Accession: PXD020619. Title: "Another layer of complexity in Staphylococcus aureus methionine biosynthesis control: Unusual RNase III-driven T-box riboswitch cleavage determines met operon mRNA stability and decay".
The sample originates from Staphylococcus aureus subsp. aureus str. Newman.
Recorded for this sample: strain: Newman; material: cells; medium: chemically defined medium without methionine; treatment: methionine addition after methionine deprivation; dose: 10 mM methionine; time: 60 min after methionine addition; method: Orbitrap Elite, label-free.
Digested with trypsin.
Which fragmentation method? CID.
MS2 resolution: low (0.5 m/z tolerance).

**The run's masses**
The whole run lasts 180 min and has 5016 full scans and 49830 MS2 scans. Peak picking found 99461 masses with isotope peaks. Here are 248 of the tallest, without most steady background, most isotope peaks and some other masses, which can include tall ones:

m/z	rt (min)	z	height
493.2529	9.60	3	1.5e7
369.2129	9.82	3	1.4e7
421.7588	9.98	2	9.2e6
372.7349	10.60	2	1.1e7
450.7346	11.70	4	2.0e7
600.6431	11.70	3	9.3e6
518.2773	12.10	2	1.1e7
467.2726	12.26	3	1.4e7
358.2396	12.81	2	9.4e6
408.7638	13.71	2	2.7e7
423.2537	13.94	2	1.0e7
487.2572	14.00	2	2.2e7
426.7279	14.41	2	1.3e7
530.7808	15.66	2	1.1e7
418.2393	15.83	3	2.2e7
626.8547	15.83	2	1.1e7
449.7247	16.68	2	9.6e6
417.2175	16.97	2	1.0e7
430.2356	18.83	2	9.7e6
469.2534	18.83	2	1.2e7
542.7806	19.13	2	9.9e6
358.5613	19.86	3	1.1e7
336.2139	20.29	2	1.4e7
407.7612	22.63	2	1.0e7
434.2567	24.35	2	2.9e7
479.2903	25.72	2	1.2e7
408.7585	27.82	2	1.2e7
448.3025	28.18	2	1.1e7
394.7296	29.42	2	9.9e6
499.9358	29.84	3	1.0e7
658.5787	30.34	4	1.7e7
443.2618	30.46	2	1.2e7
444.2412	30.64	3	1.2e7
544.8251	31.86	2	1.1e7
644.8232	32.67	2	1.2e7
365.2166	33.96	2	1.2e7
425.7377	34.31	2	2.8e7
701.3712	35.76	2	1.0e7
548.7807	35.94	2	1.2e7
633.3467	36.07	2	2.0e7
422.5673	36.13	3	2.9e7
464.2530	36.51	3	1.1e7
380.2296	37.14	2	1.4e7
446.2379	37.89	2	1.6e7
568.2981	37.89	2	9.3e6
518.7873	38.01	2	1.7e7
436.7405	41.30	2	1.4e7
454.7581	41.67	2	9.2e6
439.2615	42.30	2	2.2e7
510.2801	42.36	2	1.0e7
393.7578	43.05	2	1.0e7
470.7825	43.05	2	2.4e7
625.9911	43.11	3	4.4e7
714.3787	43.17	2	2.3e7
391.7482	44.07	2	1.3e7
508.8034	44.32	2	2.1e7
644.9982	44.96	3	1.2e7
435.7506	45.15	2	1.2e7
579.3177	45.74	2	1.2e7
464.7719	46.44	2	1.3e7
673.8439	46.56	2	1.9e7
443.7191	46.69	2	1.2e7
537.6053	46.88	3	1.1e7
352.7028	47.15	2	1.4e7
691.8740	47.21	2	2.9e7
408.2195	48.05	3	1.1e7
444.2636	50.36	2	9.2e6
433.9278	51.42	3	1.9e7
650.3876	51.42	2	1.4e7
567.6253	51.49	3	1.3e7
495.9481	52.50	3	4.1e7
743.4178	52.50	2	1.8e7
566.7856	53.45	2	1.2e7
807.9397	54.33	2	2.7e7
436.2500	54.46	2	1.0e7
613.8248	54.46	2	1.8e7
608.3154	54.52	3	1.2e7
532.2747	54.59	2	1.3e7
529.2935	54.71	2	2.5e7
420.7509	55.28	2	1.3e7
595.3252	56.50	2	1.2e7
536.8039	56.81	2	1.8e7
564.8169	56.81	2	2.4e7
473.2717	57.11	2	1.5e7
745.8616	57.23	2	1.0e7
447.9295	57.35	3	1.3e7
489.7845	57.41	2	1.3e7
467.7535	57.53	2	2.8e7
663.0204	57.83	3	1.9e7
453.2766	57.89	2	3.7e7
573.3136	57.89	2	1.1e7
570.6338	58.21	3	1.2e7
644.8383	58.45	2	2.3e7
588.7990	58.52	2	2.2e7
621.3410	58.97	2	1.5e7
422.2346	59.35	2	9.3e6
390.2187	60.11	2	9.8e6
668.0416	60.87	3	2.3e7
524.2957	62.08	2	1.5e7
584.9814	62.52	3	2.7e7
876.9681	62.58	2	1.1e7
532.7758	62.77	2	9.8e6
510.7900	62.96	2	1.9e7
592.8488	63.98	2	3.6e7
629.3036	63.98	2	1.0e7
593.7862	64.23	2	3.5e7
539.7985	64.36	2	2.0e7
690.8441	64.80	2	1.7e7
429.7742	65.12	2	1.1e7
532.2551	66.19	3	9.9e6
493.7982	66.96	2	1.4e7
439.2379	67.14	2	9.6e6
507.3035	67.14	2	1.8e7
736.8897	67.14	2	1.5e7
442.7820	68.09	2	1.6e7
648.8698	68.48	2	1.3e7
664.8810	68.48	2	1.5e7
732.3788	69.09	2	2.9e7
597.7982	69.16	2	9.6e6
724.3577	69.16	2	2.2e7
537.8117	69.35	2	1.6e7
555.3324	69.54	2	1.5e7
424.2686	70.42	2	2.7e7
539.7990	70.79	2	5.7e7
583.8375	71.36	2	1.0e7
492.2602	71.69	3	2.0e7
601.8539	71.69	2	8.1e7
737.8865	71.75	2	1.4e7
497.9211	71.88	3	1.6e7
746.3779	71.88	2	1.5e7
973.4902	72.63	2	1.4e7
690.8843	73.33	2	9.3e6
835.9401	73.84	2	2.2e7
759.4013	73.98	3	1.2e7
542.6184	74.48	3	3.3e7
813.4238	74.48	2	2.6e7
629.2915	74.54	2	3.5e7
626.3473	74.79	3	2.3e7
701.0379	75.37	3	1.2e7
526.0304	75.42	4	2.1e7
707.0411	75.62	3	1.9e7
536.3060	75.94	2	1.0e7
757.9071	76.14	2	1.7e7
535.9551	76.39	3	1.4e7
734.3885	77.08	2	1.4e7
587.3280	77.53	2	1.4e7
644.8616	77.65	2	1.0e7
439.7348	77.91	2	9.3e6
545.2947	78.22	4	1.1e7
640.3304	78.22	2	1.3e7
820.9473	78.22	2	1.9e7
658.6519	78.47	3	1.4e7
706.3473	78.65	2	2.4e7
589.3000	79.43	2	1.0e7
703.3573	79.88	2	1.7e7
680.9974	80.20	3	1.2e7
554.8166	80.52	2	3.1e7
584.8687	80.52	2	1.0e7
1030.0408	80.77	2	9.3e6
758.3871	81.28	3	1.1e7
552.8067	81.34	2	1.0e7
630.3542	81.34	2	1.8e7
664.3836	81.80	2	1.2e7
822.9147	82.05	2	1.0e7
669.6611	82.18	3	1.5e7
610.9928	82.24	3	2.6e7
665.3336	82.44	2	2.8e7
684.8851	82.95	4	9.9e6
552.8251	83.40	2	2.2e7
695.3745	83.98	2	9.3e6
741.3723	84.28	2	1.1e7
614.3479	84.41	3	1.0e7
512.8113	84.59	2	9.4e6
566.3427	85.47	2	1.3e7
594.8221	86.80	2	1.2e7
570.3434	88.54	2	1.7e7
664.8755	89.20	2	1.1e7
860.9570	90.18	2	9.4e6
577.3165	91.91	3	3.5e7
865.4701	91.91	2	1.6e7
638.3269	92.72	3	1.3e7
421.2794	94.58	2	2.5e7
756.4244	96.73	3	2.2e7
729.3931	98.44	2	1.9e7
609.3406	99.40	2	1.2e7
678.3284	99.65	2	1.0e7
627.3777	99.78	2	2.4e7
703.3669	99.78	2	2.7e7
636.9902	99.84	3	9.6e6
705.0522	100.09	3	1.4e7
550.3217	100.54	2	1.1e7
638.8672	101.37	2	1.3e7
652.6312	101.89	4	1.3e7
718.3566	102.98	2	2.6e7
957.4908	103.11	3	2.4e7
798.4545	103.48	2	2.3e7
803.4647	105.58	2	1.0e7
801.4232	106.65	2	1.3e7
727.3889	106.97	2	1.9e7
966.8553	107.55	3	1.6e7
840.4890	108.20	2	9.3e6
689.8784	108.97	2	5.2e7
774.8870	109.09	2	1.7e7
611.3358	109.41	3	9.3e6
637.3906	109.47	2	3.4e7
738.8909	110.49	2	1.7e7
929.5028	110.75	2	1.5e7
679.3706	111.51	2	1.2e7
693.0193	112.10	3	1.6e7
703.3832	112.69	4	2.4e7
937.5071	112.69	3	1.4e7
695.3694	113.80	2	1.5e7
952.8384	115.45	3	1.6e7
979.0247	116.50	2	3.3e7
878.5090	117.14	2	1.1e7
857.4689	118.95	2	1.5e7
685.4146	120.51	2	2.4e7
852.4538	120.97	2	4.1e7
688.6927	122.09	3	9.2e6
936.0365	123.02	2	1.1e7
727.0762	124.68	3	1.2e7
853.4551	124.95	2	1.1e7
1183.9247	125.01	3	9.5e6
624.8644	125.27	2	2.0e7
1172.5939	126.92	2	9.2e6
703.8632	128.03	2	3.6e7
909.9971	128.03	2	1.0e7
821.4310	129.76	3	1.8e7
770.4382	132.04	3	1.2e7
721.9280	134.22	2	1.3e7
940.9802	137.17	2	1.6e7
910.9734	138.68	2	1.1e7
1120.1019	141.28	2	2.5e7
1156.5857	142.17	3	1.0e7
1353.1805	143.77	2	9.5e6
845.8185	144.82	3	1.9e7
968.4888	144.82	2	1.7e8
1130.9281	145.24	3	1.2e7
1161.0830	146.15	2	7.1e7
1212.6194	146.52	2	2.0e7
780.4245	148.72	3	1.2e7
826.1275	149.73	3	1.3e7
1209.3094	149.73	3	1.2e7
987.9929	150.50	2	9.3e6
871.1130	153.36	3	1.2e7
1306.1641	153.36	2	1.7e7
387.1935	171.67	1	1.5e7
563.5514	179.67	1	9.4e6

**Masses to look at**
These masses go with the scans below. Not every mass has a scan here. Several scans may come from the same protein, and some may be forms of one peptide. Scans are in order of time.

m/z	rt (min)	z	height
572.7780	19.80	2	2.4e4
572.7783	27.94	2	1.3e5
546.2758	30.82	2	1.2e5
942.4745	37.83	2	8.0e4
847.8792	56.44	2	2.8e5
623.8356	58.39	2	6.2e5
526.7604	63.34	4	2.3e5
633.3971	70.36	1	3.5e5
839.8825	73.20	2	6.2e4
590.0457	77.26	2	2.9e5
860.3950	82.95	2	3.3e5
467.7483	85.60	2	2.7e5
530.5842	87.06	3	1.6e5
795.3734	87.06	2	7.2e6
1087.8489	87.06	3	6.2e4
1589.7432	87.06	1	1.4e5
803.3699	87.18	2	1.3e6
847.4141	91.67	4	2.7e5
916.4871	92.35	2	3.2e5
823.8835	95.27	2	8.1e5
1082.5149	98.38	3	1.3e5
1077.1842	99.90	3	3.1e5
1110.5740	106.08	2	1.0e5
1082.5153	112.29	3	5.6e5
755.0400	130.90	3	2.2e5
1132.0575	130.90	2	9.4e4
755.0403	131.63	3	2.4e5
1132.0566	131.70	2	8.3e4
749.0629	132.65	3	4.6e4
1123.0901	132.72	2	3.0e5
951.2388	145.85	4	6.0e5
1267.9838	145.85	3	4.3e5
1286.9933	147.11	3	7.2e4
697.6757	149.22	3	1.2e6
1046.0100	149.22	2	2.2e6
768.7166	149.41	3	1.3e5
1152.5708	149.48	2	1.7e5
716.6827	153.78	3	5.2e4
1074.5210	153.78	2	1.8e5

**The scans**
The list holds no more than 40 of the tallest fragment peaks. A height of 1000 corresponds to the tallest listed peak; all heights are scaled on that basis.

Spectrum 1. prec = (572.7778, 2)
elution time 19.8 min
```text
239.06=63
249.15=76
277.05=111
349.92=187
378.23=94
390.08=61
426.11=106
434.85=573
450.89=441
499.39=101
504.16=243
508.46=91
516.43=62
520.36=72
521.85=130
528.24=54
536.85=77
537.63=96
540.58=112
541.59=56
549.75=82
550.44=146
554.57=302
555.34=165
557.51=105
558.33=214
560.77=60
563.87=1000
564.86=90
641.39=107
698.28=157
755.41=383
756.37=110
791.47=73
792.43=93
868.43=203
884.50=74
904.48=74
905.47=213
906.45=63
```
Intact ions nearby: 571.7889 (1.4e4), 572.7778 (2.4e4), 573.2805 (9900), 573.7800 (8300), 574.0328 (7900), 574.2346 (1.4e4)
Peak annotations: 504.16 is y5, 698.28 is y6 +H[Carbamidomethyl], 349.92 is y6 2+, 755.41 is y7 +G, 868.43 is y8 +L, 434.85 is y8 2+, 499.39 is y9 2+ +E, 277.05 is b2 +FE, 641.39 is b5 +LGH[Carbamidomethyl], 249.15 is a2, 378.23 is y7 2+ or b6 2+, 563.87 is p-H2O 2+, 756.37 is y7 isotope
Leading candidate: FELGH[Carbamidomethyl]NGASR (prob. 75%); alternatively none of these (prob. 25%)
Source protein: Transketolase (tkt, P66962), if the peptide is right

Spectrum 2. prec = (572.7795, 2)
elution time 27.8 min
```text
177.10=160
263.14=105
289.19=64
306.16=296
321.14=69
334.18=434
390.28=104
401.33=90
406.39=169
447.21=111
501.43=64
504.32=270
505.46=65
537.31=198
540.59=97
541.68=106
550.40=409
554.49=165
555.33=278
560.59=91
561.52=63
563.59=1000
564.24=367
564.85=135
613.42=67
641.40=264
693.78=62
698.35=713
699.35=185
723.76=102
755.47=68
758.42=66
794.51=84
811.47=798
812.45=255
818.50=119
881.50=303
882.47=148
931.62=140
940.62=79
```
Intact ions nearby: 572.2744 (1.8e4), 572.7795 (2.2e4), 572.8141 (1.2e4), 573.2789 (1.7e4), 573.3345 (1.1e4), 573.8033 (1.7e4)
Peak annotations: 390.28 is y4, 698.35 is y7 +GHN, 811.47 is y8 +L, 406.39 is y8 2+, 940.62 is y9 +E, 334.18 is b2 +[Carbamidomethyl]-FE, 447.21 is b3 +L, 755.47 is b6 +GHN, 812.45 is b7 +G, 177.10 is a1, 306.16 is a2, 613.42 is a5, 504.32 is b4 or y5, 641.40 is y6 or b5, 794.51 is b7-H2O or y8-NH3, 563.59 is p-H2O 2+, 699.35 is y7 isotope
Leading candidate: [Carbamidomethyl]-FELGHNGASR (prob. 75%); alternatively FE[Carbamidomethyl]LGHNGASR (prob. 5%); alternatively none of these (prob. 20%)
Source protein: Transketolase (tkt, P66962), if the peptide is right

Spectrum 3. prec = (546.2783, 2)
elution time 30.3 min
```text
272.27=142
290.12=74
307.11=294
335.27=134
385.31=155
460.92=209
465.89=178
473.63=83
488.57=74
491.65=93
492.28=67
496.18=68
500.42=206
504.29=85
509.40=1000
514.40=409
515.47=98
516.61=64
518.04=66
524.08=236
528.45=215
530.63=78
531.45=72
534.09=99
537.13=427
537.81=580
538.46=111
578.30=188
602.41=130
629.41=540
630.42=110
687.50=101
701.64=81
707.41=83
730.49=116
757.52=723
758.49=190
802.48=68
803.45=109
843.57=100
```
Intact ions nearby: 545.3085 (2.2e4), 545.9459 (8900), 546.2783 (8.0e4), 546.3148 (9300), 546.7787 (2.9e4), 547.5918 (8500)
Peak annotations: 272.27 is y2 +PR, 385.31 is y3 +L, 514.40 is y4 +E, 629.41 is y5 +D, 757.52 is y6 +K, 460.92 is y7 2+ +Y, 335.27 is b2 +[Carbamidomethyl]-NY, 578.30 is b4 +KD, 707.41 is b5 +E, 802.48 is b6-H2O, 803.45 is b6-NH3, 537.13 is p-H2O 2+, 515.47 is y4 isotope, 630.42 is y5 isotope, 758.49 is y6 isotope
Leading candidate: [Carbamidomethyl]-NYKDELPR (prob. 85%); alternatively none of these (prob. 15%)
Source protein: Transketolase (tkt, P66962)

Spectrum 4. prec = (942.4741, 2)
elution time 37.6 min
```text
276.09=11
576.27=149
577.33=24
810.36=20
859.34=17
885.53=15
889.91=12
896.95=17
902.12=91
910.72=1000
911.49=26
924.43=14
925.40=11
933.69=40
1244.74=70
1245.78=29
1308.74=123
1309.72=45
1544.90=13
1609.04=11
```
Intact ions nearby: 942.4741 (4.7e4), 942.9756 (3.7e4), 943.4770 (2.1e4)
Peak annotations: 276.09 is y2 +TR, 576.27 is y5 +GNE, 1308.74 is b12, 933.69 is p-H2O 2+, 577.33 is y5 isotope, 1309.72 is b12 isotope
Leading candidate: AIPNM[Oxidation]NVIRPADGNETR (prob. 60%); alternatively none of these (prob. 40%)
Source protein: Transketolase (tkt, P66962), if the peptide is right

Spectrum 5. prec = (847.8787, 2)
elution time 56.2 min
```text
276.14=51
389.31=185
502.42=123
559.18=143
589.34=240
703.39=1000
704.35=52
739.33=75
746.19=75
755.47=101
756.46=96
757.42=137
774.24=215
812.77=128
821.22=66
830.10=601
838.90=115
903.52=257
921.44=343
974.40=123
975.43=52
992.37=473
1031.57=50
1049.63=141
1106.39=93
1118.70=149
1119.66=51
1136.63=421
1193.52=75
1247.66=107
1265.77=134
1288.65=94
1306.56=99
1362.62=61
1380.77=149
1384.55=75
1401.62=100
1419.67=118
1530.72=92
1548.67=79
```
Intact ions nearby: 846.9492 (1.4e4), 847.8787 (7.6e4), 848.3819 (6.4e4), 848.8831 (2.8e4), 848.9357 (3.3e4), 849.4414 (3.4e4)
Peak annotations: 276.14 is y2 +EK, 389.31 is y3 +L, 502.42 is y4 +L, 589.34 is y5 +S, 703.39 is y6 +N, 921.44 is y7 +W[Dioxidation], 1049.63 is y8 +Q, 1136.63 is y9 +S, 1265.77 is y10 +E, 1380.77 is y11 +D, 755.47 is y12 2+ +E, 812.77 is y13 2+ +N, 559.18 is b5, 774.24 is b7 +SQ, 992.37 is b8 +W[Dioxidation], 1106.39 is b9 +N, 1193.52 is b10 +S, 1306.56 is b11 +L, 1419.67 is b12 +L, 1548.67 is b13 +E, 903.52 is y7-H2O, 1031.57 is y8-H2O, 1118.70 is y9-H2O, 1247.66 is y10-H2O, 1362.62 is y11-H2O, 757.42 is b7-NH3, 974.40 is b8-H2O, 1288.65 is b11-H2O, 1401.62 is b12-H2O, 1530.72 is b13-H2O, 838.90 is p-H2O 2+, 704.35 is y6 isotope
Leading candidate: ANEDESQW[Dioxidation]NSLLEK (prob. 90%)
Source protein: Transketolase (tkt, P66962)

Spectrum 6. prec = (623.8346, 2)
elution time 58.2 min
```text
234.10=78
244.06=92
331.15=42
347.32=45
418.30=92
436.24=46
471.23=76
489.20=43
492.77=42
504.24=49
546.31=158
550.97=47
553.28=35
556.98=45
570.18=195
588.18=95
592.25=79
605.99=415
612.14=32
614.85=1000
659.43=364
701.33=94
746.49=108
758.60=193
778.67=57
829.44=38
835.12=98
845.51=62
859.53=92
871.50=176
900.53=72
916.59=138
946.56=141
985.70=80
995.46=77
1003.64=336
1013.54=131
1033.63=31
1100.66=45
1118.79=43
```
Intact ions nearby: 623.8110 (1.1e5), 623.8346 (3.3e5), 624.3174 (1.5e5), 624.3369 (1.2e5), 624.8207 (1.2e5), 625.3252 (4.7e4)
Peak annotations: 234.10 is y2 +SK, 347.32 is y3 +I, 418.30 is y4 +A, 546.31 is y5 +Q, 659.43 is y6 +I, 758.60 is y7 +V, 859.53 is y8 +T, 916.59 is y9 +G, 1003.64 is y10 +S, 244.06 is b2 +[Carbamidomethyl]-AD, 331.15 is b3 +S, 489.20 is b5 +GT, 588.18 is b6 +V, 701.33 is b7 +I, 829.44 is b8 +Q, 900.53 is b9 +A, 1013.54 is b10 +I, 471.23 is b5-H2O, 570.18 is b6-H2O, 995.46 is b10-H2O, 614.85 is p-H2O 2+
Leading candidate: [Carbamidomethyl]-ADSGTVIQAISK (prob. 80%); alternatively AD[Carbamidomethyl]SGTVIQAISK (prob. 5%); alternatively none of these (prob. 15%)
Source protein: Transketolase (tkt, P66962)

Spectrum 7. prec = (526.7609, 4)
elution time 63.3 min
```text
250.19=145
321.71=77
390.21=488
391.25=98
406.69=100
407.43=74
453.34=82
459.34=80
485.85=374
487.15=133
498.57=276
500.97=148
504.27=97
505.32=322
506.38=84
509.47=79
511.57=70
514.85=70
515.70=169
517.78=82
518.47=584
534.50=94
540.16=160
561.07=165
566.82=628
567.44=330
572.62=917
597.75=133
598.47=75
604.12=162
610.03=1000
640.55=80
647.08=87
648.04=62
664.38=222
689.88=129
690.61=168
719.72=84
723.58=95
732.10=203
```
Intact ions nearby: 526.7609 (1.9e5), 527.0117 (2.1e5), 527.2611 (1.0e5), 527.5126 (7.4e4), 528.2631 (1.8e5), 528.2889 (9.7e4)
Peak annotations: 390.21 is y4, 505.32 is y5 +N[Deamidated], 321.71 is y6 2+ +H, 485.85 is y13 3+, 567.44 is y15 3+ +DE, 610.03 is y16 3+ +K, 664.38 is y17 3+ +Y, 647.08 is b10 2+, 732.10 is b12 2+ +LG, 572.62 is b14 3+ +HN[Deamidated], 504.27 is b4-NH3, 250.19 is a2, 391.25 is y4 isotope, 506.38 is y5 isotope
Leading candidate: NYKDELPRFELGHN[Deamidated]GASR (prob. 70%); alternatively N[Deamidated]YKDELPRFELGHNGASR (prob. 5%); alternatively none of these (prob. 25%)
Source protein: Transketolase (tkt, P66962), if the peptide is right

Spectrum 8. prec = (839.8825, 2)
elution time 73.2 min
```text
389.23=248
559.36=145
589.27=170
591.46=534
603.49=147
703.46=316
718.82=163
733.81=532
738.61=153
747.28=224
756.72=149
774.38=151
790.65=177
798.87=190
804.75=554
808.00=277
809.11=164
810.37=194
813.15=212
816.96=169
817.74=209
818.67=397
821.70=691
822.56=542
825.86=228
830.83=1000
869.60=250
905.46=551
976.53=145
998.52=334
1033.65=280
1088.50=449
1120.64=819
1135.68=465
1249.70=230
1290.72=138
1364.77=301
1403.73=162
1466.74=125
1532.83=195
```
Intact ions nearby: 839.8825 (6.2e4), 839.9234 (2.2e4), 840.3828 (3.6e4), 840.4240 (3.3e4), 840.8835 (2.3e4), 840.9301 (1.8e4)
Relative to scan 5, this peptide measures about 15.99 Da lighter. The peaks in common include scan 5's b5, b7, y3 and y6. Moved by the same mass: that scan's b8 to 976.53, b11 to 1290.72, b12 to 1403.73, b13 to 1532.83, y7 to 905.46.
Peak annotations: 389.23 is y3 +LEK, 703.46 is y6 +NSL, 905.46 is y7 +W[Oxidation], 1033.65 is y8 +Q, 1120.64 is y9 +S, 1249.70 is y10 +E, 1364.77 is y11 +D, 747.28 is y12 2+ +E, 804.75 is y13 2+ +N, 559.36 is b5, 774.38 is b7 +SQ, 976.53 is b8 +W[Oxidation], 1290.72 is b11 +NSL, 1403.73 is b12 +L, 1532.83 is b13 +E, 738.61 is y12-H2O 2+, 830.83 is p-H2O 2+
Leading candidate: ANEDESQW[Oxidation]NSLLEK (prob. 90%)
Source protein: Transketolase (tkt, P66962)

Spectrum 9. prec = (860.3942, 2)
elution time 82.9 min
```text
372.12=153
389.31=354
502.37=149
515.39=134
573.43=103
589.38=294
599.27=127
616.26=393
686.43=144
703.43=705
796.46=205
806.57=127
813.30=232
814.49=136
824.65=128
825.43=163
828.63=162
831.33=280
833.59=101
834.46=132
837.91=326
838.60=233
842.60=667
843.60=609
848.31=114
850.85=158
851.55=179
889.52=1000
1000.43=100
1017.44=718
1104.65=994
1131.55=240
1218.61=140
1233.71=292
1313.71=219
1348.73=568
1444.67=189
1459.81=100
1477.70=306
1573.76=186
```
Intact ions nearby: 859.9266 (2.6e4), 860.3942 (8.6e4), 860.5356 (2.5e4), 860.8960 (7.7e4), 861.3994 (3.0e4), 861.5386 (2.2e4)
Relative to scan 5, this peptide measures about 25.03 Da heavier. Recurring here: that scan's y3, y4, y5 and y6. Moved by the same mass: scan 5's b9 to 1131.55, b10 to 1218.61, b12 to 1444.67, b13 to 1573.76.
Peak annotations: 389.31 is y3 +LEK, 502.37 is y4 +L, 589.38 is y5 +S, 703.43 is y6 +N, 889.52 is y7 +W, 1104.65 is y9 +SQ, 1233.71 is y10 +E, 1348.73 is y11 +D, 1477.70 is y12 +E, 796.46 is y13 2+ +N, 372.12 is b3 +[Carbamidomethyl]-ANE, 616.26 is b5 +DE, 831.33 is b7 +SQ, 1131.55 is b9 +WN, 1218.61 is b10 +S, 1444.67 is b12 +LL, 1573.76 is b13 +E, 686.43 is y6-NH3, 1459.81 is y12-H2O, 599.27 is b5-NH3, 813.30 is b7-H2O, 1000.43 is b8-NH3, 1017.44 is b8 or y8, 851.55 is p-H2O 2+, 814.49 is b7-H2O isotope
Leading candidate: [Carbamidomethyl]-ANEDESQWNSLLEK (prob. 65%); alternatively none of these (prob. 35%)
Source protein: Transketolase (tkt, P66962), if the peptide is right

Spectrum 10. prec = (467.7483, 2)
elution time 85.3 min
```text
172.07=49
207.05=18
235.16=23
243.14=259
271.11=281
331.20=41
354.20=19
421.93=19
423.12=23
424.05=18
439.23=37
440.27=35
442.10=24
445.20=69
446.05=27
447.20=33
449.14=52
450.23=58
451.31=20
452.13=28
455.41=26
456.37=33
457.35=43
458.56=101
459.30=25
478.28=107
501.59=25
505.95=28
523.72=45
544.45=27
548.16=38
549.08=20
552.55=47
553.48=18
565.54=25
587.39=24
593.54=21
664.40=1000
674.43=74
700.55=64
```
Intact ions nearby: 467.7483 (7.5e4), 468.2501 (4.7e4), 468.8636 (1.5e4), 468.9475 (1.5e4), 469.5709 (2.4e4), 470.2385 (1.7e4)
Peak annotations: 331.20 is y3 +GVR, 478.28 is y4 +F, 664.40 is y5 +W, 172.07 is b1 +[Carbamidomethyl]-N, 271.11 is b2 +V, 457.35 is b3 +W, 439.23 is b3-H2O, 243.14 is a2, 458.56 is p-H2O 2+
Leading candidate: [Carbamidomethyl]-NVWFGVR (prob. 85%); alternatively none of these (prob. 15%)
Source protein: Transketolase (tkt, P66962)

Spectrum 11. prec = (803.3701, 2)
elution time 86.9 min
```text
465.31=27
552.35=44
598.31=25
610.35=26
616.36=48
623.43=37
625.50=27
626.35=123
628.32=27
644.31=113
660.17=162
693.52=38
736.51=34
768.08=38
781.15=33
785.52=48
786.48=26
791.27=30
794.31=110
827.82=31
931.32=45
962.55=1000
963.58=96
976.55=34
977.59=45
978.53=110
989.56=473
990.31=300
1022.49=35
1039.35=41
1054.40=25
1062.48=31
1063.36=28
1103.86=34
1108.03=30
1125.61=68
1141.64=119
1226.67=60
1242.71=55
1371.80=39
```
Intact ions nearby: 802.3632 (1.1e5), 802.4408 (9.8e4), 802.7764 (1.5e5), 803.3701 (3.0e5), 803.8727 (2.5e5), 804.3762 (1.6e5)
Peak annotations: nothing assigned
Leading candidate: not identified

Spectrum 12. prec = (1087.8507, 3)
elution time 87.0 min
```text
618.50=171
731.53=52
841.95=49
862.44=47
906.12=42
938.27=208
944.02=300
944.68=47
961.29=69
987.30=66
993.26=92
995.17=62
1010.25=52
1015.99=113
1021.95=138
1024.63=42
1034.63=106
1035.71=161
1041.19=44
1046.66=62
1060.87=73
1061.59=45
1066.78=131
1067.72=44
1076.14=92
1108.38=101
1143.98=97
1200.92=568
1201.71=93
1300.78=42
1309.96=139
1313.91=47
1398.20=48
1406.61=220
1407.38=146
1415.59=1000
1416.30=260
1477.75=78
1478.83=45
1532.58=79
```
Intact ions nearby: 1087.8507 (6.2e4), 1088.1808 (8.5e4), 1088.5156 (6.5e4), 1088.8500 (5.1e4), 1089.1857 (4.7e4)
Peak annotations: 618.50 is y6, 731.53 is y7 +I, 1046.66 is y10 +ESV, 841.95 is y15 2+, 906.12 is y16 2+ +Q, 1034.63 is y18 2+ +EQ, 1143.98 is y20 2+ +AF, 1200.92 is y21 2+ +N, 1309.96 is y22 2+ +W[Dioxidation], 1415.59 is y24 2+ +PN, 944.02 is y24 3+, 1532.58 is y26 2+ +SM[Oxidation], 1021.95 is y26 3+, 862.44 is b7, 1300.78 is y22-H2O 2+, 1015.99 is y26-H2O 3+, 1035.71 is b17-H2O 2+, 1108.38 is y19 2+ or b18 2+
Leading candidate: VVSM[Oxidation]PNW[Dioxidation]NAFEQQSEEYKESVIPSSVTK (prob. 40%); alternatively none of these (prob. 60%)
Source protein: Transketolase (tkt, P66962), if the peptide is right

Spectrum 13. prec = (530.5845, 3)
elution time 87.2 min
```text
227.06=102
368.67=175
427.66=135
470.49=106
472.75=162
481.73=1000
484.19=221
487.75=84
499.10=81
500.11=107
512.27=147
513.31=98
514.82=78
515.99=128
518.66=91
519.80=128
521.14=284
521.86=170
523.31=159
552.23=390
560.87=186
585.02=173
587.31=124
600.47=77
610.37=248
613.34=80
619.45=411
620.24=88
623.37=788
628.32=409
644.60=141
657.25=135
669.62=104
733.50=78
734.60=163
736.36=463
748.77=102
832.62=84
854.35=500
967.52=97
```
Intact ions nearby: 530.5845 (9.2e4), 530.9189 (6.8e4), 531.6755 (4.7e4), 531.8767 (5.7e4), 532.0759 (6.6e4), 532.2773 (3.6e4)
Peak annotations: 552.23 is y4, 623.37 is y5 +A, 736.36 is y6 +L, 368.67 is y6 2+, 481.73 is y8 2+ +PE, 628.32 is b5, 854.35 is b7 +PE, 427.66 is b7 2+, 967.52 is b8 +L, 484.19 is b8 2+, 519.80 is b9 2+ +A, 472.75 is y8-H2O 2+
Leading candidate: YAETYPELAEEFK (prob. 90%)
Source protein: Transketolase (tkt, P66962)

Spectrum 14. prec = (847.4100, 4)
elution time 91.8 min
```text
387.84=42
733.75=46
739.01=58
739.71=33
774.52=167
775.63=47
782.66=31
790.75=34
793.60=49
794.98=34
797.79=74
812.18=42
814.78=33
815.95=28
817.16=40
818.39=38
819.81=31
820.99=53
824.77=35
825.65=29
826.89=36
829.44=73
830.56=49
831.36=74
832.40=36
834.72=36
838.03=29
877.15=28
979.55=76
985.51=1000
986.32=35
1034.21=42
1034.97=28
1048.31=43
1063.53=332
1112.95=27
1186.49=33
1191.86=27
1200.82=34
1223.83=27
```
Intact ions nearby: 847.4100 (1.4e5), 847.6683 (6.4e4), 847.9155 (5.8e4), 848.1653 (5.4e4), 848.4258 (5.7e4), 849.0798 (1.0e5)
Peak annotations: 774.52 is y7, 812.18 is y14 2+, 985.51 is y25 3+, 1063.53 is y27 3+ +SM[Oxidation], 775.63 is y7 isotope
Leading candidate: VVSM[Oxidation]PNWNAFEQ[Deamidated]QSEEYKESVIPSSVTKR (prob. 25%); alternatively VVSM[Oxidation]PNWNAFEQQ[Deamidated]SEEYKESVIPSSVTKR (prob. 25%); alternatively VVSM[Oxidation]PN[Deamidated]WNAFEQQSEEYKESVIPSSVTKR (prob. 15%); alternatively VVSM[Oxidation]PNWN[Deamidated]AFEQQSEEYKESVIPSSVTKR (prob. 10%); alternatively none of these (prob. 25%)
Source protein: Transketolase (tkt, P66962), if the peptide is right

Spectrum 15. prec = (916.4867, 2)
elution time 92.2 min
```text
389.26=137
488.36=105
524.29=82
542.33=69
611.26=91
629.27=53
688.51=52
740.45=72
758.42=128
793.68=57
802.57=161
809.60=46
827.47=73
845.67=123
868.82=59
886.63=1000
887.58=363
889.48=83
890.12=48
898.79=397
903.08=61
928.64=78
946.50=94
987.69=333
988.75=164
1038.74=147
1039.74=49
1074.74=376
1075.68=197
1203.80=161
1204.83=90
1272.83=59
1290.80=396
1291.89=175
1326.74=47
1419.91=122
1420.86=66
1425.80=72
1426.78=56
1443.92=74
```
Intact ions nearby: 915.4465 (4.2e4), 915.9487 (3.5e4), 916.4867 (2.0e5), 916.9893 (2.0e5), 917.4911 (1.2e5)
Peak annotations: 389.26 is y3 +LTR, 488.36 is y4 +V, 688.51 is y6 +SL, 886.63 is y8 +PT, 987.69 is y9 +T, 1074.74 is y10 +S, 1203.80 is y11 +E, 1290.80 is y12 +S, 1419.91 is y13 +E, 802.57 is y15 2+ +AL, 542.33 is b5, 629.27 is b6 +S, 758.42 is b7 +E, 845.67 is b8 +S, 946.50 is b9 +T, 1443.92 is b14, 1272.83 is y12-H2O, 793.68 is y15-H2O 2+, 524.29 is b5-H2O, 611.26 is b6-H2O, 740.45 is b7-H2O, 827.47 is b8-H2O, 928.64 is b9-H2O, 1326.74 is b13-H2O, 1425.80 is b14-H2O, 887.58 is y8 isotope, 988.75 is y9 isotope, 1075.68 is y10 isotope, 1204.83 is y11 isotope, 1291.89 is y12 isotope, 1420.86 is y13 isotope, 1426.78 is b14-H2O isotope
Leading candidate: EVALESESTPTSLVLTR (prob. 99%)
Source protein: Transketolase (tkt, P66962)

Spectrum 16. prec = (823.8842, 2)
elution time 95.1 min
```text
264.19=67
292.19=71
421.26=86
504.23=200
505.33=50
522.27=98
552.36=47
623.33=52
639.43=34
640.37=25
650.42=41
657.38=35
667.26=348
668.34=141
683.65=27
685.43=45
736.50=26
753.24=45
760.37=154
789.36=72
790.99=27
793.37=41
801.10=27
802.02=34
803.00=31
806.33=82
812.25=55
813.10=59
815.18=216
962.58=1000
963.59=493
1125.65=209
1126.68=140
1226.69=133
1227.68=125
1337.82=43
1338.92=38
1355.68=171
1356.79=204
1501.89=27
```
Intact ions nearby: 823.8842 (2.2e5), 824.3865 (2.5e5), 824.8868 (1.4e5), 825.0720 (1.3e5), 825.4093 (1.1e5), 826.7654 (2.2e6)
Compared with scan 13, the neutral mass is about 57.02 Da heavier. Shared peaks include scan 13's y4, y5 and y6. Shifted by that mass: that scan's b5 to 685.43.
Peak annotations: 552.36 is y4, 623.33 is y5 +A, 736.50 is y6 +L, 962.58 is y8 +PE, 1125.65 is y9 +Y, 1226.69 is y10 +T, 1355.68 is y11 +E, 292.19 is b2 +[Carbamidomethyl]-YA, 421.26 is b3 +E, 522.27 is b4 +T, 685.43 is b5 +Y, 1337.82 is y11-H2O, 504.23 is b4-H2O, 667.26 is b5-H2O, 264.19 is a2, 657.38 is a5, 815.18 is p-H2O 2+, 668.34 is b5-H2O isotope, 963.59 is y8 isotope, 1126.68 is y9 isotope, 1227.68 is y10 isotope, 1338.92 is y11-H2O isotope
Leading candidate: [Carbamidomethyl]-YAETYPELAEEFK (prob. 60%); alternatively none of these (prob. 40%)
Source protein: Transketolase (tkt, P66962), if the peptide is right

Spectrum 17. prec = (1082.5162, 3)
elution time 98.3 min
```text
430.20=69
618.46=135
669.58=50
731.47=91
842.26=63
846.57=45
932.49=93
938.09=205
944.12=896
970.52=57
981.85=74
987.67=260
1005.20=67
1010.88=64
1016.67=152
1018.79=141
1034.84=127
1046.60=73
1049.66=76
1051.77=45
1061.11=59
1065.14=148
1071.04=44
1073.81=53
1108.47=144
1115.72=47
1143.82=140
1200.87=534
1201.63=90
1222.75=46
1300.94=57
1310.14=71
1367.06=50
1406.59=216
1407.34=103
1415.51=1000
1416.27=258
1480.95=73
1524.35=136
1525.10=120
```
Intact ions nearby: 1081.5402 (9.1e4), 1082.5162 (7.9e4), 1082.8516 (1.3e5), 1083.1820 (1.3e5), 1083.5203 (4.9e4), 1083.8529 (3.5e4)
Peak annotations: 618.46 is y6, 731.47 is y7 +I, 1046.60 is y10 +ESV, 669.58 is y12 2+ +YK, 842.26 is y15 2+ +SEE, 1034.84 is y18 2+ +EQQ, 1108.47 is y19 2+ +F, 1143.82 is y20 2+ +A, 1200.87 is y21 2+ +N, 1367.06 is y23 2+ +NW[Dioxidation], 1415.51 is y24 2+ +P, 944.12 is y24 3+, 1480.95 is y25 2+ +M, 987.67 is y25 3+, 1524.35 is y26 2+ +S, 1016.67 is y26 3+, 1049.66 is y27 3+ +V, 846.57 is b7, 932.49 is a8
Leading candidate: VVSMPNW[Dioxidation]NAFEQQSEEYKESVIPSSVTK (prob. 85%); alternatively none of these (prob. 15%)
Source protein: Transketolase (tkt, P66962)

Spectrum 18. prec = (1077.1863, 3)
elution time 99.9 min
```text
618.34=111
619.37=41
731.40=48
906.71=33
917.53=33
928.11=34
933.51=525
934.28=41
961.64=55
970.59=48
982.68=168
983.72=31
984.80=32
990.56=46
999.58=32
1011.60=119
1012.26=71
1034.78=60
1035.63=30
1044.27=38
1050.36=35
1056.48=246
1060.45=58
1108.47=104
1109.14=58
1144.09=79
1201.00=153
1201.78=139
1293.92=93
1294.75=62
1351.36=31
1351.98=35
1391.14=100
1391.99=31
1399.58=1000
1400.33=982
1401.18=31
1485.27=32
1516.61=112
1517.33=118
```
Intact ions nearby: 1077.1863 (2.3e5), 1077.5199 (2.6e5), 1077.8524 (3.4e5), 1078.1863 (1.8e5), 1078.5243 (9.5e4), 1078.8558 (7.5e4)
Peak annotations: 618.34 is y6, 731.40 is y7 +I, 917.53 is y9 +SV, 1034.78 is y18 2+, 1108.47 is y19 2+ +F, 1293.92 is y22 2+ +WNA, 1399.58 is y24 2+ +PN, 933.51 is y24 3+, 1516.61 is y26 2+ +SM[Oxidation], 1011.60 is y26 3+, 1044.27 is y27 3+ +V, 1201.00 is b20 2+ or y21 2+, 619.37 is y6 isotope
Leading candidate: VVSM[Oxidation]PNWNAFEQQSEEYKESVIPSSVTK (prob. 35%); alternatively none of these (prob. 65%)
Source protein: Transketolase (tkt, P66962), if the peptide is right

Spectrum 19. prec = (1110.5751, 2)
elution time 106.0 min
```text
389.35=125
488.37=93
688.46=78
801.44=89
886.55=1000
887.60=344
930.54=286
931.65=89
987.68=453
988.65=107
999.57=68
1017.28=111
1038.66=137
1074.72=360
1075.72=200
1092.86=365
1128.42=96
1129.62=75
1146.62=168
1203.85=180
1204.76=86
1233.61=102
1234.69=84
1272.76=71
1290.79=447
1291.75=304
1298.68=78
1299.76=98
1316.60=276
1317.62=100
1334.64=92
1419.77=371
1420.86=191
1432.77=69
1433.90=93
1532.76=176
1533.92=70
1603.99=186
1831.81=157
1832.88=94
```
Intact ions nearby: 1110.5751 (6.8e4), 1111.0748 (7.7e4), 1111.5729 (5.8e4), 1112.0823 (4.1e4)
Compared with scan 15, the neutral mass is about 388.18 Da heavier. Recurring here: scan 15's y4, y8, y9, y10, y11, y12 and y13. Moved by the same mass: that scan's b5 to 930.54 (b8 here), b7 to 1146.62 (b10 here), b8 to 1233.61 (b11 here), b9 to 1334.64 (b12 here).
Peak annotations: 488.37 is y4, 886.55 is y8, 987.68 is y9 +T, 1074.72 is y10 +S, 1203.85 is y11 +E, 1290.79 is y12 +S, 1419.77 is y13 +E, 1603.99 is y15 +AL, 801.44 is b7, 930.54 is b8 +E, 1146.62 is b10 +SE, 1233.61 is b11 +S, 1334.64 is b12 +T, 1532.76 is b14 +PT, 1272.76 is y12-H2O, 999.57 is b9-H2O, 1316.60 is b12-H2O, 389.35 is y3 or b3, 887.60 is y8 isotope, 931.65 is b8 isotope, 988.65 is y9 isotope, 1075.72 is y10 isotope, 1204.76 is y11 isotope, 1234.69 is b11 isotope, 1291.75 is y12 isotope, 1317.62 is b12-H2O isotope, 1420.86 is y13 isotope, 1533.92 is b14 isotope
Leading candidate: VAW[Dioxidation]EVALESESTPTSLVLTR (prob. 75%); alternatively none of these (prob. 25%)
Source protein: Transketolase (tkt, P66962), if the peptide is right

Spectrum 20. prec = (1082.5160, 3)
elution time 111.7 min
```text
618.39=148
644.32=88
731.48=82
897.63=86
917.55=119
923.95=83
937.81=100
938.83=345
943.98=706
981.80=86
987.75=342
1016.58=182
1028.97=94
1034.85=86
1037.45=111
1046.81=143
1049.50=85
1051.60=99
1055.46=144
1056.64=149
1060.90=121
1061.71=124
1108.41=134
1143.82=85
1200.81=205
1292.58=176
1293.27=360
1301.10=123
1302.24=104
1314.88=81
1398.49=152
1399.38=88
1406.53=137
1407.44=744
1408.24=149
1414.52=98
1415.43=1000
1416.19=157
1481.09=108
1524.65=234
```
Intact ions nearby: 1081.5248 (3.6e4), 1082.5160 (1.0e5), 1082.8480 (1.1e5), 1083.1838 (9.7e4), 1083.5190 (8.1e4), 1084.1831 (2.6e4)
Peak annotations: 618.39 is y6, 731.48 is y7 +I, 917.55 is y9 +SV, 1046.81 is y10 +E, 1034.85 is y18 2+, 1108.41 is y19 2+ +F, 1143.82 is y20 2+ +A, 1200.81 is y21 2+ +N, 1407.44 is y24 2+ +PNW[Oxidation], 938.83 is y24 3+, 1481.09 is y25 2+ +M[Oxidation], 987.75 is y25 3+, 1524.65 is y26 2+ +S, 1016.58 is y26 3+, 644.32 is b6, 1314.88 is b22 2+, 1406.53 is b24 2+ +PS
Leading candidate: VVSM[Oxidation]PNW[Oxidation]NAFEQQSEEYKESVIPSSVTK (prob. 25%); alternatively VVSM[Oxidation]P[Oxidation]NWNAFEQQSEEYKESVIPSSVTK (prob. 10%); alternatively none of these (prob. 65%)
Source protein: Transketolase (tkt, P66962), if the peptide is right

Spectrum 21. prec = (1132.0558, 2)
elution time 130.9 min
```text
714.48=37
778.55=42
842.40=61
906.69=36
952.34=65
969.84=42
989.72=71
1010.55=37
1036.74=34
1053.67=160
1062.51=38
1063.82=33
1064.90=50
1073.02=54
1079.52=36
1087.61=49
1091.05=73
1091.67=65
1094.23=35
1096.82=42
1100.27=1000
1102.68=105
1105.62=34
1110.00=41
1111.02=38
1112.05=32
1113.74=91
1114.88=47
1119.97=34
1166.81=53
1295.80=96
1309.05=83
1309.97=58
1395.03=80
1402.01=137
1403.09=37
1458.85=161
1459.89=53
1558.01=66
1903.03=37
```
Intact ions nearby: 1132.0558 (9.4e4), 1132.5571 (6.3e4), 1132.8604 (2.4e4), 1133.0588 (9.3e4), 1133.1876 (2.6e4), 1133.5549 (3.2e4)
Peak annotations: 778.55 is y6, 906.69 is y7 +Q, 1053.67 is y8 +F, 1166.81 is y9 +I, 1295.80 is y10 +E, 1458.85 is y11 +Y, 1558.01 is y12 +V, 1903.03 is y15 +SEE, 1079.52 is b9-H2O, 1459.89 is y11 isotope
Leading candidate: FNVSEEVYEIFQNTM[Oxidation]LKR (prob. 90%)
Source protein: Transketolase (tkt, P66962)

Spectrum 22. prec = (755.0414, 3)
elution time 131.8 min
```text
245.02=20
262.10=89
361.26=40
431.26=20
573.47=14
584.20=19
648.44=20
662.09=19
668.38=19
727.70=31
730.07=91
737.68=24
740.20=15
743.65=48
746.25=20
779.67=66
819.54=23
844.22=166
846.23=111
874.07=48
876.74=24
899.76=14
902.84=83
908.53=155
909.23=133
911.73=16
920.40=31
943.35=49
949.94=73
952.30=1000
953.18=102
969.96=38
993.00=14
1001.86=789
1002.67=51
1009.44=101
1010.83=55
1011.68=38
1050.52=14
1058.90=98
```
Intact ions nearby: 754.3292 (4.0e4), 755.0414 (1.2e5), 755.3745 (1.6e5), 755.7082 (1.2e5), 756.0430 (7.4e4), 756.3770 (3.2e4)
Peak annotations: 648.44 is y10 2+, 730.07 is y11 2+ +Y, 779.67 is y12 2+ +V, 844.22 is y13 2+ +E, 908.53 is y14 2+ +E, 952.30 is y15 2+ +S, 1001.86 is y16 2+ +V, 1058.90 is y17 2+ +N, 262.10 is b2 +FN, 361.26 is b3 +V, 743.65 is b12 2+
Leading candidate: FNVSEEVYEIFQNTM[Oxidation]LKR (prob. 99%)
Source protein: Transketolase (tkt, P66962)

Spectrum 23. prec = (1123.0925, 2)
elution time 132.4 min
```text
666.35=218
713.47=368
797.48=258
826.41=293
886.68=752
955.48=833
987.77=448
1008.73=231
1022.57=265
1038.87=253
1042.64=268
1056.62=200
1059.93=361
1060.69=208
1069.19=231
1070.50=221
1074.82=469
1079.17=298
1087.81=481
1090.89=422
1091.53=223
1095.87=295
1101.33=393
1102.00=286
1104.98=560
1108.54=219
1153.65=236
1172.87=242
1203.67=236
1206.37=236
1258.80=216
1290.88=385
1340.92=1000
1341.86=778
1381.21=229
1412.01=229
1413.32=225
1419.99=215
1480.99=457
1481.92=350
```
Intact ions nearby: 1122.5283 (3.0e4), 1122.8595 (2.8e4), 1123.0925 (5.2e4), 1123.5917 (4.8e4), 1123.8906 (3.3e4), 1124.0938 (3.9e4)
Peak annotations: 886.68 is y8, 987.77 is y9 +T, 1074.82 is y10 +S, 1203.67 is y11 +E, 1290.88 is y12 +S, 1419.99 is y13 +E, 713.47 is b6, 826.41 is b7 +L, 955.48 is b8 +E, 1042.64 is b9 +S, 1258.80 is b11 +ES, 1153.65 is b10-H2O
Leading candidate: [Carbamidomethyl]-VAWEVALESESTPTSLVLTR (prob. 35%); alternatively none of these (prob. 65%)
Source protein: Transketolase (tkt, P66962), if the peptide is right

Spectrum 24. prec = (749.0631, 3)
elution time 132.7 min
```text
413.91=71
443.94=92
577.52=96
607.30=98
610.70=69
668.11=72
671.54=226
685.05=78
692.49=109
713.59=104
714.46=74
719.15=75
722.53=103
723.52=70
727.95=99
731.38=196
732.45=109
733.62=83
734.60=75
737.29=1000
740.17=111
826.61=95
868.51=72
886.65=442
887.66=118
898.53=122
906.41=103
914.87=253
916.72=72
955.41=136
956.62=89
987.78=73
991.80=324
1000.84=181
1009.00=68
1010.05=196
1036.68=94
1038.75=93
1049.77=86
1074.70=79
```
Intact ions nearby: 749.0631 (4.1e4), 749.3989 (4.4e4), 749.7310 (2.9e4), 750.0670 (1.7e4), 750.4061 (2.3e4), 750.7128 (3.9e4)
Peak annotations: 886.65 is y8, 443.94 is y8 2+, 987.78 is y9 +T, 1074.70 is y10 +S, 916.72 is y17 2+, 713.59 is b6, 826.61 is b7 +L, 955.41 is b8 +E, 868.51 is y8-H2O, 1000.84 is y18-H2O 2+, 577.52 is b10-H2O 2+, 671.54 is y6-NH3 or b12-H2O 2+, 887.66 is y8 isotope
Leading candidate: [Carbamidomethyl]-VAWEVALESESTPTSLVLTR (prob. 35%); alternatively none of these (prob. 65%)
Source protein: Transketolase (tkt, P66962), if the peptide is right

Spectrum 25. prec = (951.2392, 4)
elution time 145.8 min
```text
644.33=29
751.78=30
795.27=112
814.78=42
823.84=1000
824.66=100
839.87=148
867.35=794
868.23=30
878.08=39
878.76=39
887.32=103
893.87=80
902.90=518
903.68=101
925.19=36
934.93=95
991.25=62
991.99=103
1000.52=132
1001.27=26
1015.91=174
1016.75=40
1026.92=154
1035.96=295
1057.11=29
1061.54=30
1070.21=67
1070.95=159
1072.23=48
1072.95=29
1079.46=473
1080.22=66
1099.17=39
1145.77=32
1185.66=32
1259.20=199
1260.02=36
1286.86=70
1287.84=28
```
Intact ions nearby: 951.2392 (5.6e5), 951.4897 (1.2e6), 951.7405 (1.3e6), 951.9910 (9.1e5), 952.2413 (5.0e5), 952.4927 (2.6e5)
Peak annotations: 795.27 is y15 2+, 823.84 is y16 2+ +G, 902.90 is y18 2+ +AS, 1015.91 is y20 2+ +LL, 1072.23 is y21 2+ +L, 1145.77 is y22 2+ +F, 839.87 is y24 3+ +PE, 1185.66 is b11, 887.32 is b16 2+, 1035.96 is b19 2+ +LLA, 1079.46 is b20 2+ +S, 867.35 is y17 2+ or y25-H2O 3+, 1026.92 is b19-H2O 2+ or b19-NH3 2+
Leading candidate: KGAYTVYGSEETPEFLLLASGSEVSLAVEAAKDLEK (prob. 90%)
Source protein: Transketolase (tkt, P66962)

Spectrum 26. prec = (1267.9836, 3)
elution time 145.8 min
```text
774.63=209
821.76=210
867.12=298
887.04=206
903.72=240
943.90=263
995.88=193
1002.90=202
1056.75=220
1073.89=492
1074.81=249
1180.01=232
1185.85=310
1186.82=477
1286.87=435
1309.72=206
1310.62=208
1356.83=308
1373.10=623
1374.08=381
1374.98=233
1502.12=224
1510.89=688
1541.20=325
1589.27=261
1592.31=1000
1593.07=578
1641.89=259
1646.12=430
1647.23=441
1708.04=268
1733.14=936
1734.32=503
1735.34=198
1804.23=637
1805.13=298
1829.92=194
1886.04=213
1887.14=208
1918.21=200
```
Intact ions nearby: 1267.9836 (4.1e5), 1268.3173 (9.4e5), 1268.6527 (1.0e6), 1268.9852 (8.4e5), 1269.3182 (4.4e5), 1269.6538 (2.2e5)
Peak annotations: 774.63 is y7, 903.72 is y8 +E, 1002.90 is y9 +V, 1073.89 is y10 +A, 1186.82 is y11 +L, 1373.10 is y13 +VS, 1502.12 is y14 +E, 1589.27 is y15 +S, 1646.12 is y16 +G, 1733.14 is y17 +S, 867.12 is y17 2+, 1804.23 is y18 +A, 1056.75 is b10, 1185.85 is b11 +E, 1286.87 is b12 +T, 887.04 is b16 2+, 1886.04 is b17 +L, 943.90 is b17 2+, 821.76 is b15-H2O 2+, 1074.81 is y10 isotope, 1647.23 is y16 isotope, 1734.32 is y17 isotope, 1805.13 is y18 isotope, 1887.14 is b17 isotope
Leading candidate: KGAYTVYGSEETPEFLLLASGSEVSLAVEAAKDLEK (prob. 90%)
Source protein: Transketolase (tkt, P66962)

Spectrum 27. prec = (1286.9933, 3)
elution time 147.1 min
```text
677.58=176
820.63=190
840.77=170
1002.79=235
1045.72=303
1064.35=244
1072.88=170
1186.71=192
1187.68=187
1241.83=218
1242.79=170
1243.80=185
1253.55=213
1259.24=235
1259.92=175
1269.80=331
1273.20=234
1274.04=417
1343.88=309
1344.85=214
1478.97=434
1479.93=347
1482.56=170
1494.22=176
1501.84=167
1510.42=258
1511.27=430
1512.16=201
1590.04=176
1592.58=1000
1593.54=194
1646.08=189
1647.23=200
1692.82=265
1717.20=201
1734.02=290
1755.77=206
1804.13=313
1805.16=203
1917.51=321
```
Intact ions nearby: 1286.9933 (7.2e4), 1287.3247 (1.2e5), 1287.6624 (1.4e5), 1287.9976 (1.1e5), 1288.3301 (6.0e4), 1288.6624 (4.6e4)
Peak annotations: 1002.79 is y9, 1186.71 is y11 +LA, 1274.04 is y12 +S, 1646.08 is y16, 1804.13 is y18 +AS, 1917.51 is y19 +L, 1510.42 is y29 2+, 677.58 is b6, 840.77 is b7 +Y, 1343.88 is b12, 1717.20 is b15 +PEF, 1064.35 is b19 2+, 1478.97 is b28 2+, 1344.85 is b12 isotope, 1647.23 is y16 isotope, 1805.16 is y18 isotope
Leading candidate: [Carbamidomethyl]-KGAYTVYGSEETPEFLLLASGSEVSLAVEAAKDLEK (prob. 30%); alternatively none of these (prob. 70%)
Source protein: Transketolase (tkt, P66962), if the peptide is right

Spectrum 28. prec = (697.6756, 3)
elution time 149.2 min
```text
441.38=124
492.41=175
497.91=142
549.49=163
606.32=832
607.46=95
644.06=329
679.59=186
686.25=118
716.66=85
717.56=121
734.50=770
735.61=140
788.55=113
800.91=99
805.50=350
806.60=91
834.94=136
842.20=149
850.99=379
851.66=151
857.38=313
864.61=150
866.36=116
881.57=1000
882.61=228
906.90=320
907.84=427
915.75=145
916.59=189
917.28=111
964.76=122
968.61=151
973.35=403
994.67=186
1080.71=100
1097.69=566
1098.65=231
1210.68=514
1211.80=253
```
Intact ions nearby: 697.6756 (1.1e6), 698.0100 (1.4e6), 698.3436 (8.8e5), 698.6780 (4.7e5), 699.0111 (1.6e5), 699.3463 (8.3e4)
Compared with scan 21, the neutral mass is about 172.09 Da lighter. Moved by the same mass: scan 21's y7 to 734.50 (y6 here), y8 to 881.57 (y7 here), y9 to 994.67 (y8 here).
Peak annotations: 492.41 is y4, 734.50 is y6 +QN, 881.57 is y7 +F, 441.38 is y7 2+, 994.67 is y8 +I, 497.91 is y8 2+, 644.06 is y10 2+ +YE, 866.36 is y14 2+, 915.75 is y15 2+ +V, 805.50 is b7, 968.61 is b8 +Y, 1097.69 is b9 +E, 549.49 is b9 2+, 1210.68 is b10 +I, 679.59 is b11 2+ +F, 850.99 is b14 2+ +QNT, 916.59 is b15 2+ +M, 973.35 is b16 2+ +L, 717.56 is y6-NH3, 864.61 is y7-NH3, 788.55 is b7-NH3, 842.20 is b14-H2O 2+, 735.61 is y6 isotope, 806.60 is b7 isotope, 882.61 is y7 isotope, 1098.65 is b9 isotope, 1211.80 is b10 isotope
Leading candidate: FNVSEEVYEIFQNTMLK (prob. 99%)
Source protein: Transketolase (tkt, P66962)

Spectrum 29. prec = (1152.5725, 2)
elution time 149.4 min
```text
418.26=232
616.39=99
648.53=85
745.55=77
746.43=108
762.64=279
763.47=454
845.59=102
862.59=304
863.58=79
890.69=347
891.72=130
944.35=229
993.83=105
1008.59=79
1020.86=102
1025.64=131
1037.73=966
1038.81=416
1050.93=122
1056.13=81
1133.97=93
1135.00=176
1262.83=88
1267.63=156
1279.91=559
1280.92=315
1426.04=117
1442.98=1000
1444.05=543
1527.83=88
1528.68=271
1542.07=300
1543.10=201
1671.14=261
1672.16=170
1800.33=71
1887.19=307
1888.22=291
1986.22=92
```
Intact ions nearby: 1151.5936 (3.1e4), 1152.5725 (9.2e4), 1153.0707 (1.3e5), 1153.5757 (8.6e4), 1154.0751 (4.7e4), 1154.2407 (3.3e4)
Peak annotations: 648.53 is y5, 762.64 is y6 +N, 890.69 is y7 +Q, 1037.73 is y8 +F, 1279.91 is y10 +EI, 1442.98 is y11 +Y, 1542.07 is y12 +V, 1671.14 is y13 +E, 1800.33 is y14 +E, 1887.19 is y15 +S, 944.35 is y15 2+, 1986.22 is y16 +V, 993.83 is y16 2+, 1050.93 is y17 2+ +N, 418.26 is b3 +[Carbamidomethyl]-FNV, 763.47 is b6 +SEE, 862.59 is b7 +V, 1025.64 is b8 +Y, 1262.83 is y10-NH3, 616.39 is b5-H2O, 746.43 is b6-NH3, 845.59 is b7-NH3, 1008.59 is b8-NH3, 863.58 is b7 isotope, 891.72 is y7 isotope, 1038.81 is y8 isotope, 1280.92 is y10 isotope, 1444.05 is y11 isotope, 1543.10 is y12 isotope, 1672.16 is y13 isotope, 1888.22 is y15 isotope
Leading candidate: [Carbamidomethyl]-FNVSEEVYEIFQNTMLKR (prob. 85%); alternatively none of these (prob. 15%)
Source protein: Transketolase (tkt, P66962)

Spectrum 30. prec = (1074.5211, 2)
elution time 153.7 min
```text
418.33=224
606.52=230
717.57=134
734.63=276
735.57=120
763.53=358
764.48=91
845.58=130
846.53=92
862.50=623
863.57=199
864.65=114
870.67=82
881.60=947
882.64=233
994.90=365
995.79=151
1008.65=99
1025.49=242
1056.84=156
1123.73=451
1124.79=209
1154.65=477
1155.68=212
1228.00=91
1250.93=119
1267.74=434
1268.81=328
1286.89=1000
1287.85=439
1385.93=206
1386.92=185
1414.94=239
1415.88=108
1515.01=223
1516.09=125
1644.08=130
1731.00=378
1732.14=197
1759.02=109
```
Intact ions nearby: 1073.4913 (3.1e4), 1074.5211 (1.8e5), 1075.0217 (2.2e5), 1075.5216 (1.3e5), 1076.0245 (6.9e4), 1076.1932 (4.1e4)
Against scan 28, the neutral mass is about 57.02 Da heavier. The peaks in common include that scan's y6, y7 and y8. Shifted by that mass: scan 28's b7 to 862.50, b8 to 1025.49, b9 to 1154.65, b10 to 1267.74.
Peak annotations: 606.52 is y5, 734.63 is y6 +Q, 881.60 is y7 +F, 994.90 is y8 +I, 1123.73 is y9 +E, 1286.89 is y10 +Y, 1385.93 is y11 +V, 1515.01 is y12 +E, 1644.08 is y13 +E, 1731.00 is y14 +S, 418.33 is b3 +[Carbamidomethyl]-FNV, 763.53 is b6 +SEE, 862.50 is b7 +V, 1025.49 is b8 +Y, 1154.65 is b9 +E, 1267.74 is b10 +I, 1414.94 is b11 +F, 717.57 is y6-NH3, 845.58 is b7-NH3, 1008.65 is b8-NH3, 735.57 is y6 isotope, 764.48 is b6 isotope, 882.64 is y7 isotope, 995.79 is y8 isotope, 1124.79 is y9 isotope, 1155.68 is b9 isotope, 1268.81 is b10 isotope, 1287.85 is y10 isotope, 1386.92 is y11 isotope, 1415.88 is b11 isotope, 1516.09 is y12 isotope, 1732.14 is y14 isotope
Leading candidate: [Carbamidomethyl]-FNVSEEVYEIFQNTMLK (prob. 70%); alternatively none of these (prob. 30%)
Source protein: Transketolase (tkt, P66962), if the peptide is right

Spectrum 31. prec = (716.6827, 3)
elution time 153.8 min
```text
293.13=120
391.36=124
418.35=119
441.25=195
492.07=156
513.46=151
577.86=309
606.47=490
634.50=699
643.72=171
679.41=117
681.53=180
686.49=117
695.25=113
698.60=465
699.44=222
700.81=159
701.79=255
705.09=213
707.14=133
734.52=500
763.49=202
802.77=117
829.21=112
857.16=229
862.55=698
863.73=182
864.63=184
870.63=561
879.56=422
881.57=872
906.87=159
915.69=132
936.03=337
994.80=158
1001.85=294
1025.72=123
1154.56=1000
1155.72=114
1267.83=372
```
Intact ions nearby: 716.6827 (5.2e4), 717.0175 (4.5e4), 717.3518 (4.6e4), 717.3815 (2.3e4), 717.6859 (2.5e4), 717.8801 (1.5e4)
Relative to scan 28, the neutral mass is about 57.02 Da heavier. Shared peaks include that scan's y6, y7, y8 and y15 2+. Shifted by that mass, divided by the ion's charge: that scan's b7 to 862.55, b8 to 1025.72, b9 to 1154.56, b9 2+ to 577.86, b10 to 1267.83.
Peak annotations: 391.36 is y3 +MLK, 606.47 is y5 +NT, 734.52 is y6 +Q, 881.57 is y7 +F, 994.80 is y8 +I, 915.69 is y15 2+, 418.35 is b3 +[Carbamidomethyl]-FNV, 763.49 is b6 +SEE, 862.55 is b7 +V, 1025.72 is b8 +Y, 513.46 is b8 2+, 1154.56 is b9 +E, 577.86 is b9 2+, 1267.83 is b10 +I, 829.21 is b13 2+ +FQN, 879.56 is b14 2+ +T, 1001.85 is b16 2+ +ML, 864.63 is y7-NH3, 857.16 is y14-H2O 2+, 870.63 is b14-H2O 2+, 936.03 is b15-H2O 2+, 634.50 is b10 2+ or b5, 863.73 is b7 isotope, 1155.72 is b9 isotope
Leading candidate: [Carbamidomethyl]-FNVSEEVYEIFQNTMLK (prob. 70%); alternatively none of these (prob. 30%)
Source protein: Transketolase (tkt, P66962), if the peptide is right

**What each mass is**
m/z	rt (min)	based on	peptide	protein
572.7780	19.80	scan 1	FELGH[Carbamidomethyl]NGASR (uncertain)	tkt, if the peptide is right
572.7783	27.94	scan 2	[Carbamidomethyl]-FELGHNGASR (uncertain)	tkt, if the peptide is right
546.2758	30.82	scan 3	[Carbamidomethyl]-NYKDELPR	tkt
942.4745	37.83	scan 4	AIPNM[Oxidation]NVIRPADGNETR (uncertain)	tkt, if the peptide is right
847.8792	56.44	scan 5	ANEDESQW[Dioxidation]NSLLEK	tkt
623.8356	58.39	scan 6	[Carbamidomethyl]-ADSGTVIQAISK (site uncertain)	tkt
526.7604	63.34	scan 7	NYKDELPRFELGHN[Deamidated]GASR (uncertain)	tkt, if the peptide is right
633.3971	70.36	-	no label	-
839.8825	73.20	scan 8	ANEDESQW[Oxidation]NSLLEK	tkt
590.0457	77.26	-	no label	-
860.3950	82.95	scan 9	[Carbamidomethyl]-ANEDESQWNSLLEK (uncertain)	tkt, if the peptide is right
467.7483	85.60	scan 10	[Carbamidomethyl]-NVWFGVR	tkt
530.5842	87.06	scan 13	YAETYPELAEEFK	tkt
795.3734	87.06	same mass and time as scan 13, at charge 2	YAETYPELAEEFK	tkt
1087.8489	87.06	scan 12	VVSM[Oxidation]PNW[Dioxidation]NAFEQQSEEYKESVIPSSVTK (only a guess)	tkt, if the peptide is right
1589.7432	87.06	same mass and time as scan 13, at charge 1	YAETYPELAEEFK	tkt
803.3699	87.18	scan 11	no label	-
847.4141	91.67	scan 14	VVSM[Oxidation]PNWNAFEQ[Deamidated]QSEEYKESVIPSSVTKR (only a guess)	tkt, if the peptide is right
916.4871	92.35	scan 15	EVALESESTPTSLVLTR	tkt
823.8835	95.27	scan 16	[Carbamidomethyl]-YAETYPELAEEFK (uncertain)	tkt, if the peptide is right
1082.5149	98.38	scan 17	VVSMPNW[Dioxidation]NAFEQQSEEYKESVIPSSVTK	tkt
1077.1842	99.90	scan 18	VVSM[Oxidation]PNWNAFEQQSEEYKESVIPSSVTK (only a guess)	tkt, if the peptide is right
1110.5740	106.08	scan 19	VAW[Dioxidation]EVALESESTPTSLVLTR (uncertain)	tkt, if the peptide is right
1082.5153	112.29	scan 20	VVSM[Oxidation]PNW[Oxidation]NAFEQQSEEYKESVIPSSVTK (only a guess)	tkt, if the peptide is right
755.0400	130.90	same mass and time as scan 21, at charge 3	FNVSEEVYEIFQNTM[Oxidation]LKR	tkt
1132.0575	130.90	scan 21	FNVSEEVYEIFQNTM[Oxidation]LKR	tkt
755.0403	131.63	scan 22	FNVSEEVYEIFQNTM[Oxidation]LKR	tkt
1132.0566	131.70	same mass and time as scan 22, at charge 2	FNVSEEVYEIFQNTM[Oxidation]LKR	tkt
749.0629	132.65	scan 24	[Carbamidomethyl]-VAWEVALESESTPTSLVLTR (only a guess)	tkt, if the peptide is right
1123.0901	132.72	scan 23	[Carbamidomethyl]-VAWEVALESESTPTSLVLTR (only a guess)	tkt, if the peptide is right
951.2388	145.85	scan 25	KGAYTVYGSEETPEFLLLASGSEVSLAVEAAKDLEK	tkt
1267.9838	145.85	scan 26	KGAYTVYGSEETPEFLLLASGSEVSLAVEAAKDLEK	tkt
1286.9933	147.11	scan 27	[Carbamidomethyl]-KGAYTVYGSEETPEFLLLASGSEVSLAVEAAKDLEK (only a guess)	tkt, if the peptide is right
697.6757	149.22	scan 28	FNVSEEVYEIFQNTMLK	tkt
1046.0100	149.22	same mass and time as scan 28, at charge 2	FNVSEEVYEIFQNTMLK	tkt
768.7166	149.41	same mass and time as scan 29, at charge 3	[Carbamidomethyl]-FNVSEEVYEIFQNTMLKR	tkt
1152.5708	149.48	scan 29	[Carbamidomethyl]-FNVSEEVYEIFQNTMLKR	tkt
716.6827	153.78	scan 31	[Carbamidomethyl]-FNVSEEVYEIFQNTMLK (uncertain)	tkt, if the peptide is right
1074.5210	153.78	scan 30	[Carbamidomethyl]-FNVSEEVYEIFQNTMLK (uncertain)	tkt, if the peptide is right

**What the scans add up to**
- Scans 3, 5, 6, 8, 10, 13, 15, 17, 21, 22, 25, 26, 28 and 29: 10 peptides of Transketolase (tkt, P66962). These scans cover residues 285-329, 339-346, 357-368, 403-409, 503-519, 538-573 and 580-607 of its 662 residues. Scans 1, 2, 4, 7, 9, 12, 14, 16, 18, 19, 20, 23, 24, 27, 30 and 31 may belong here too.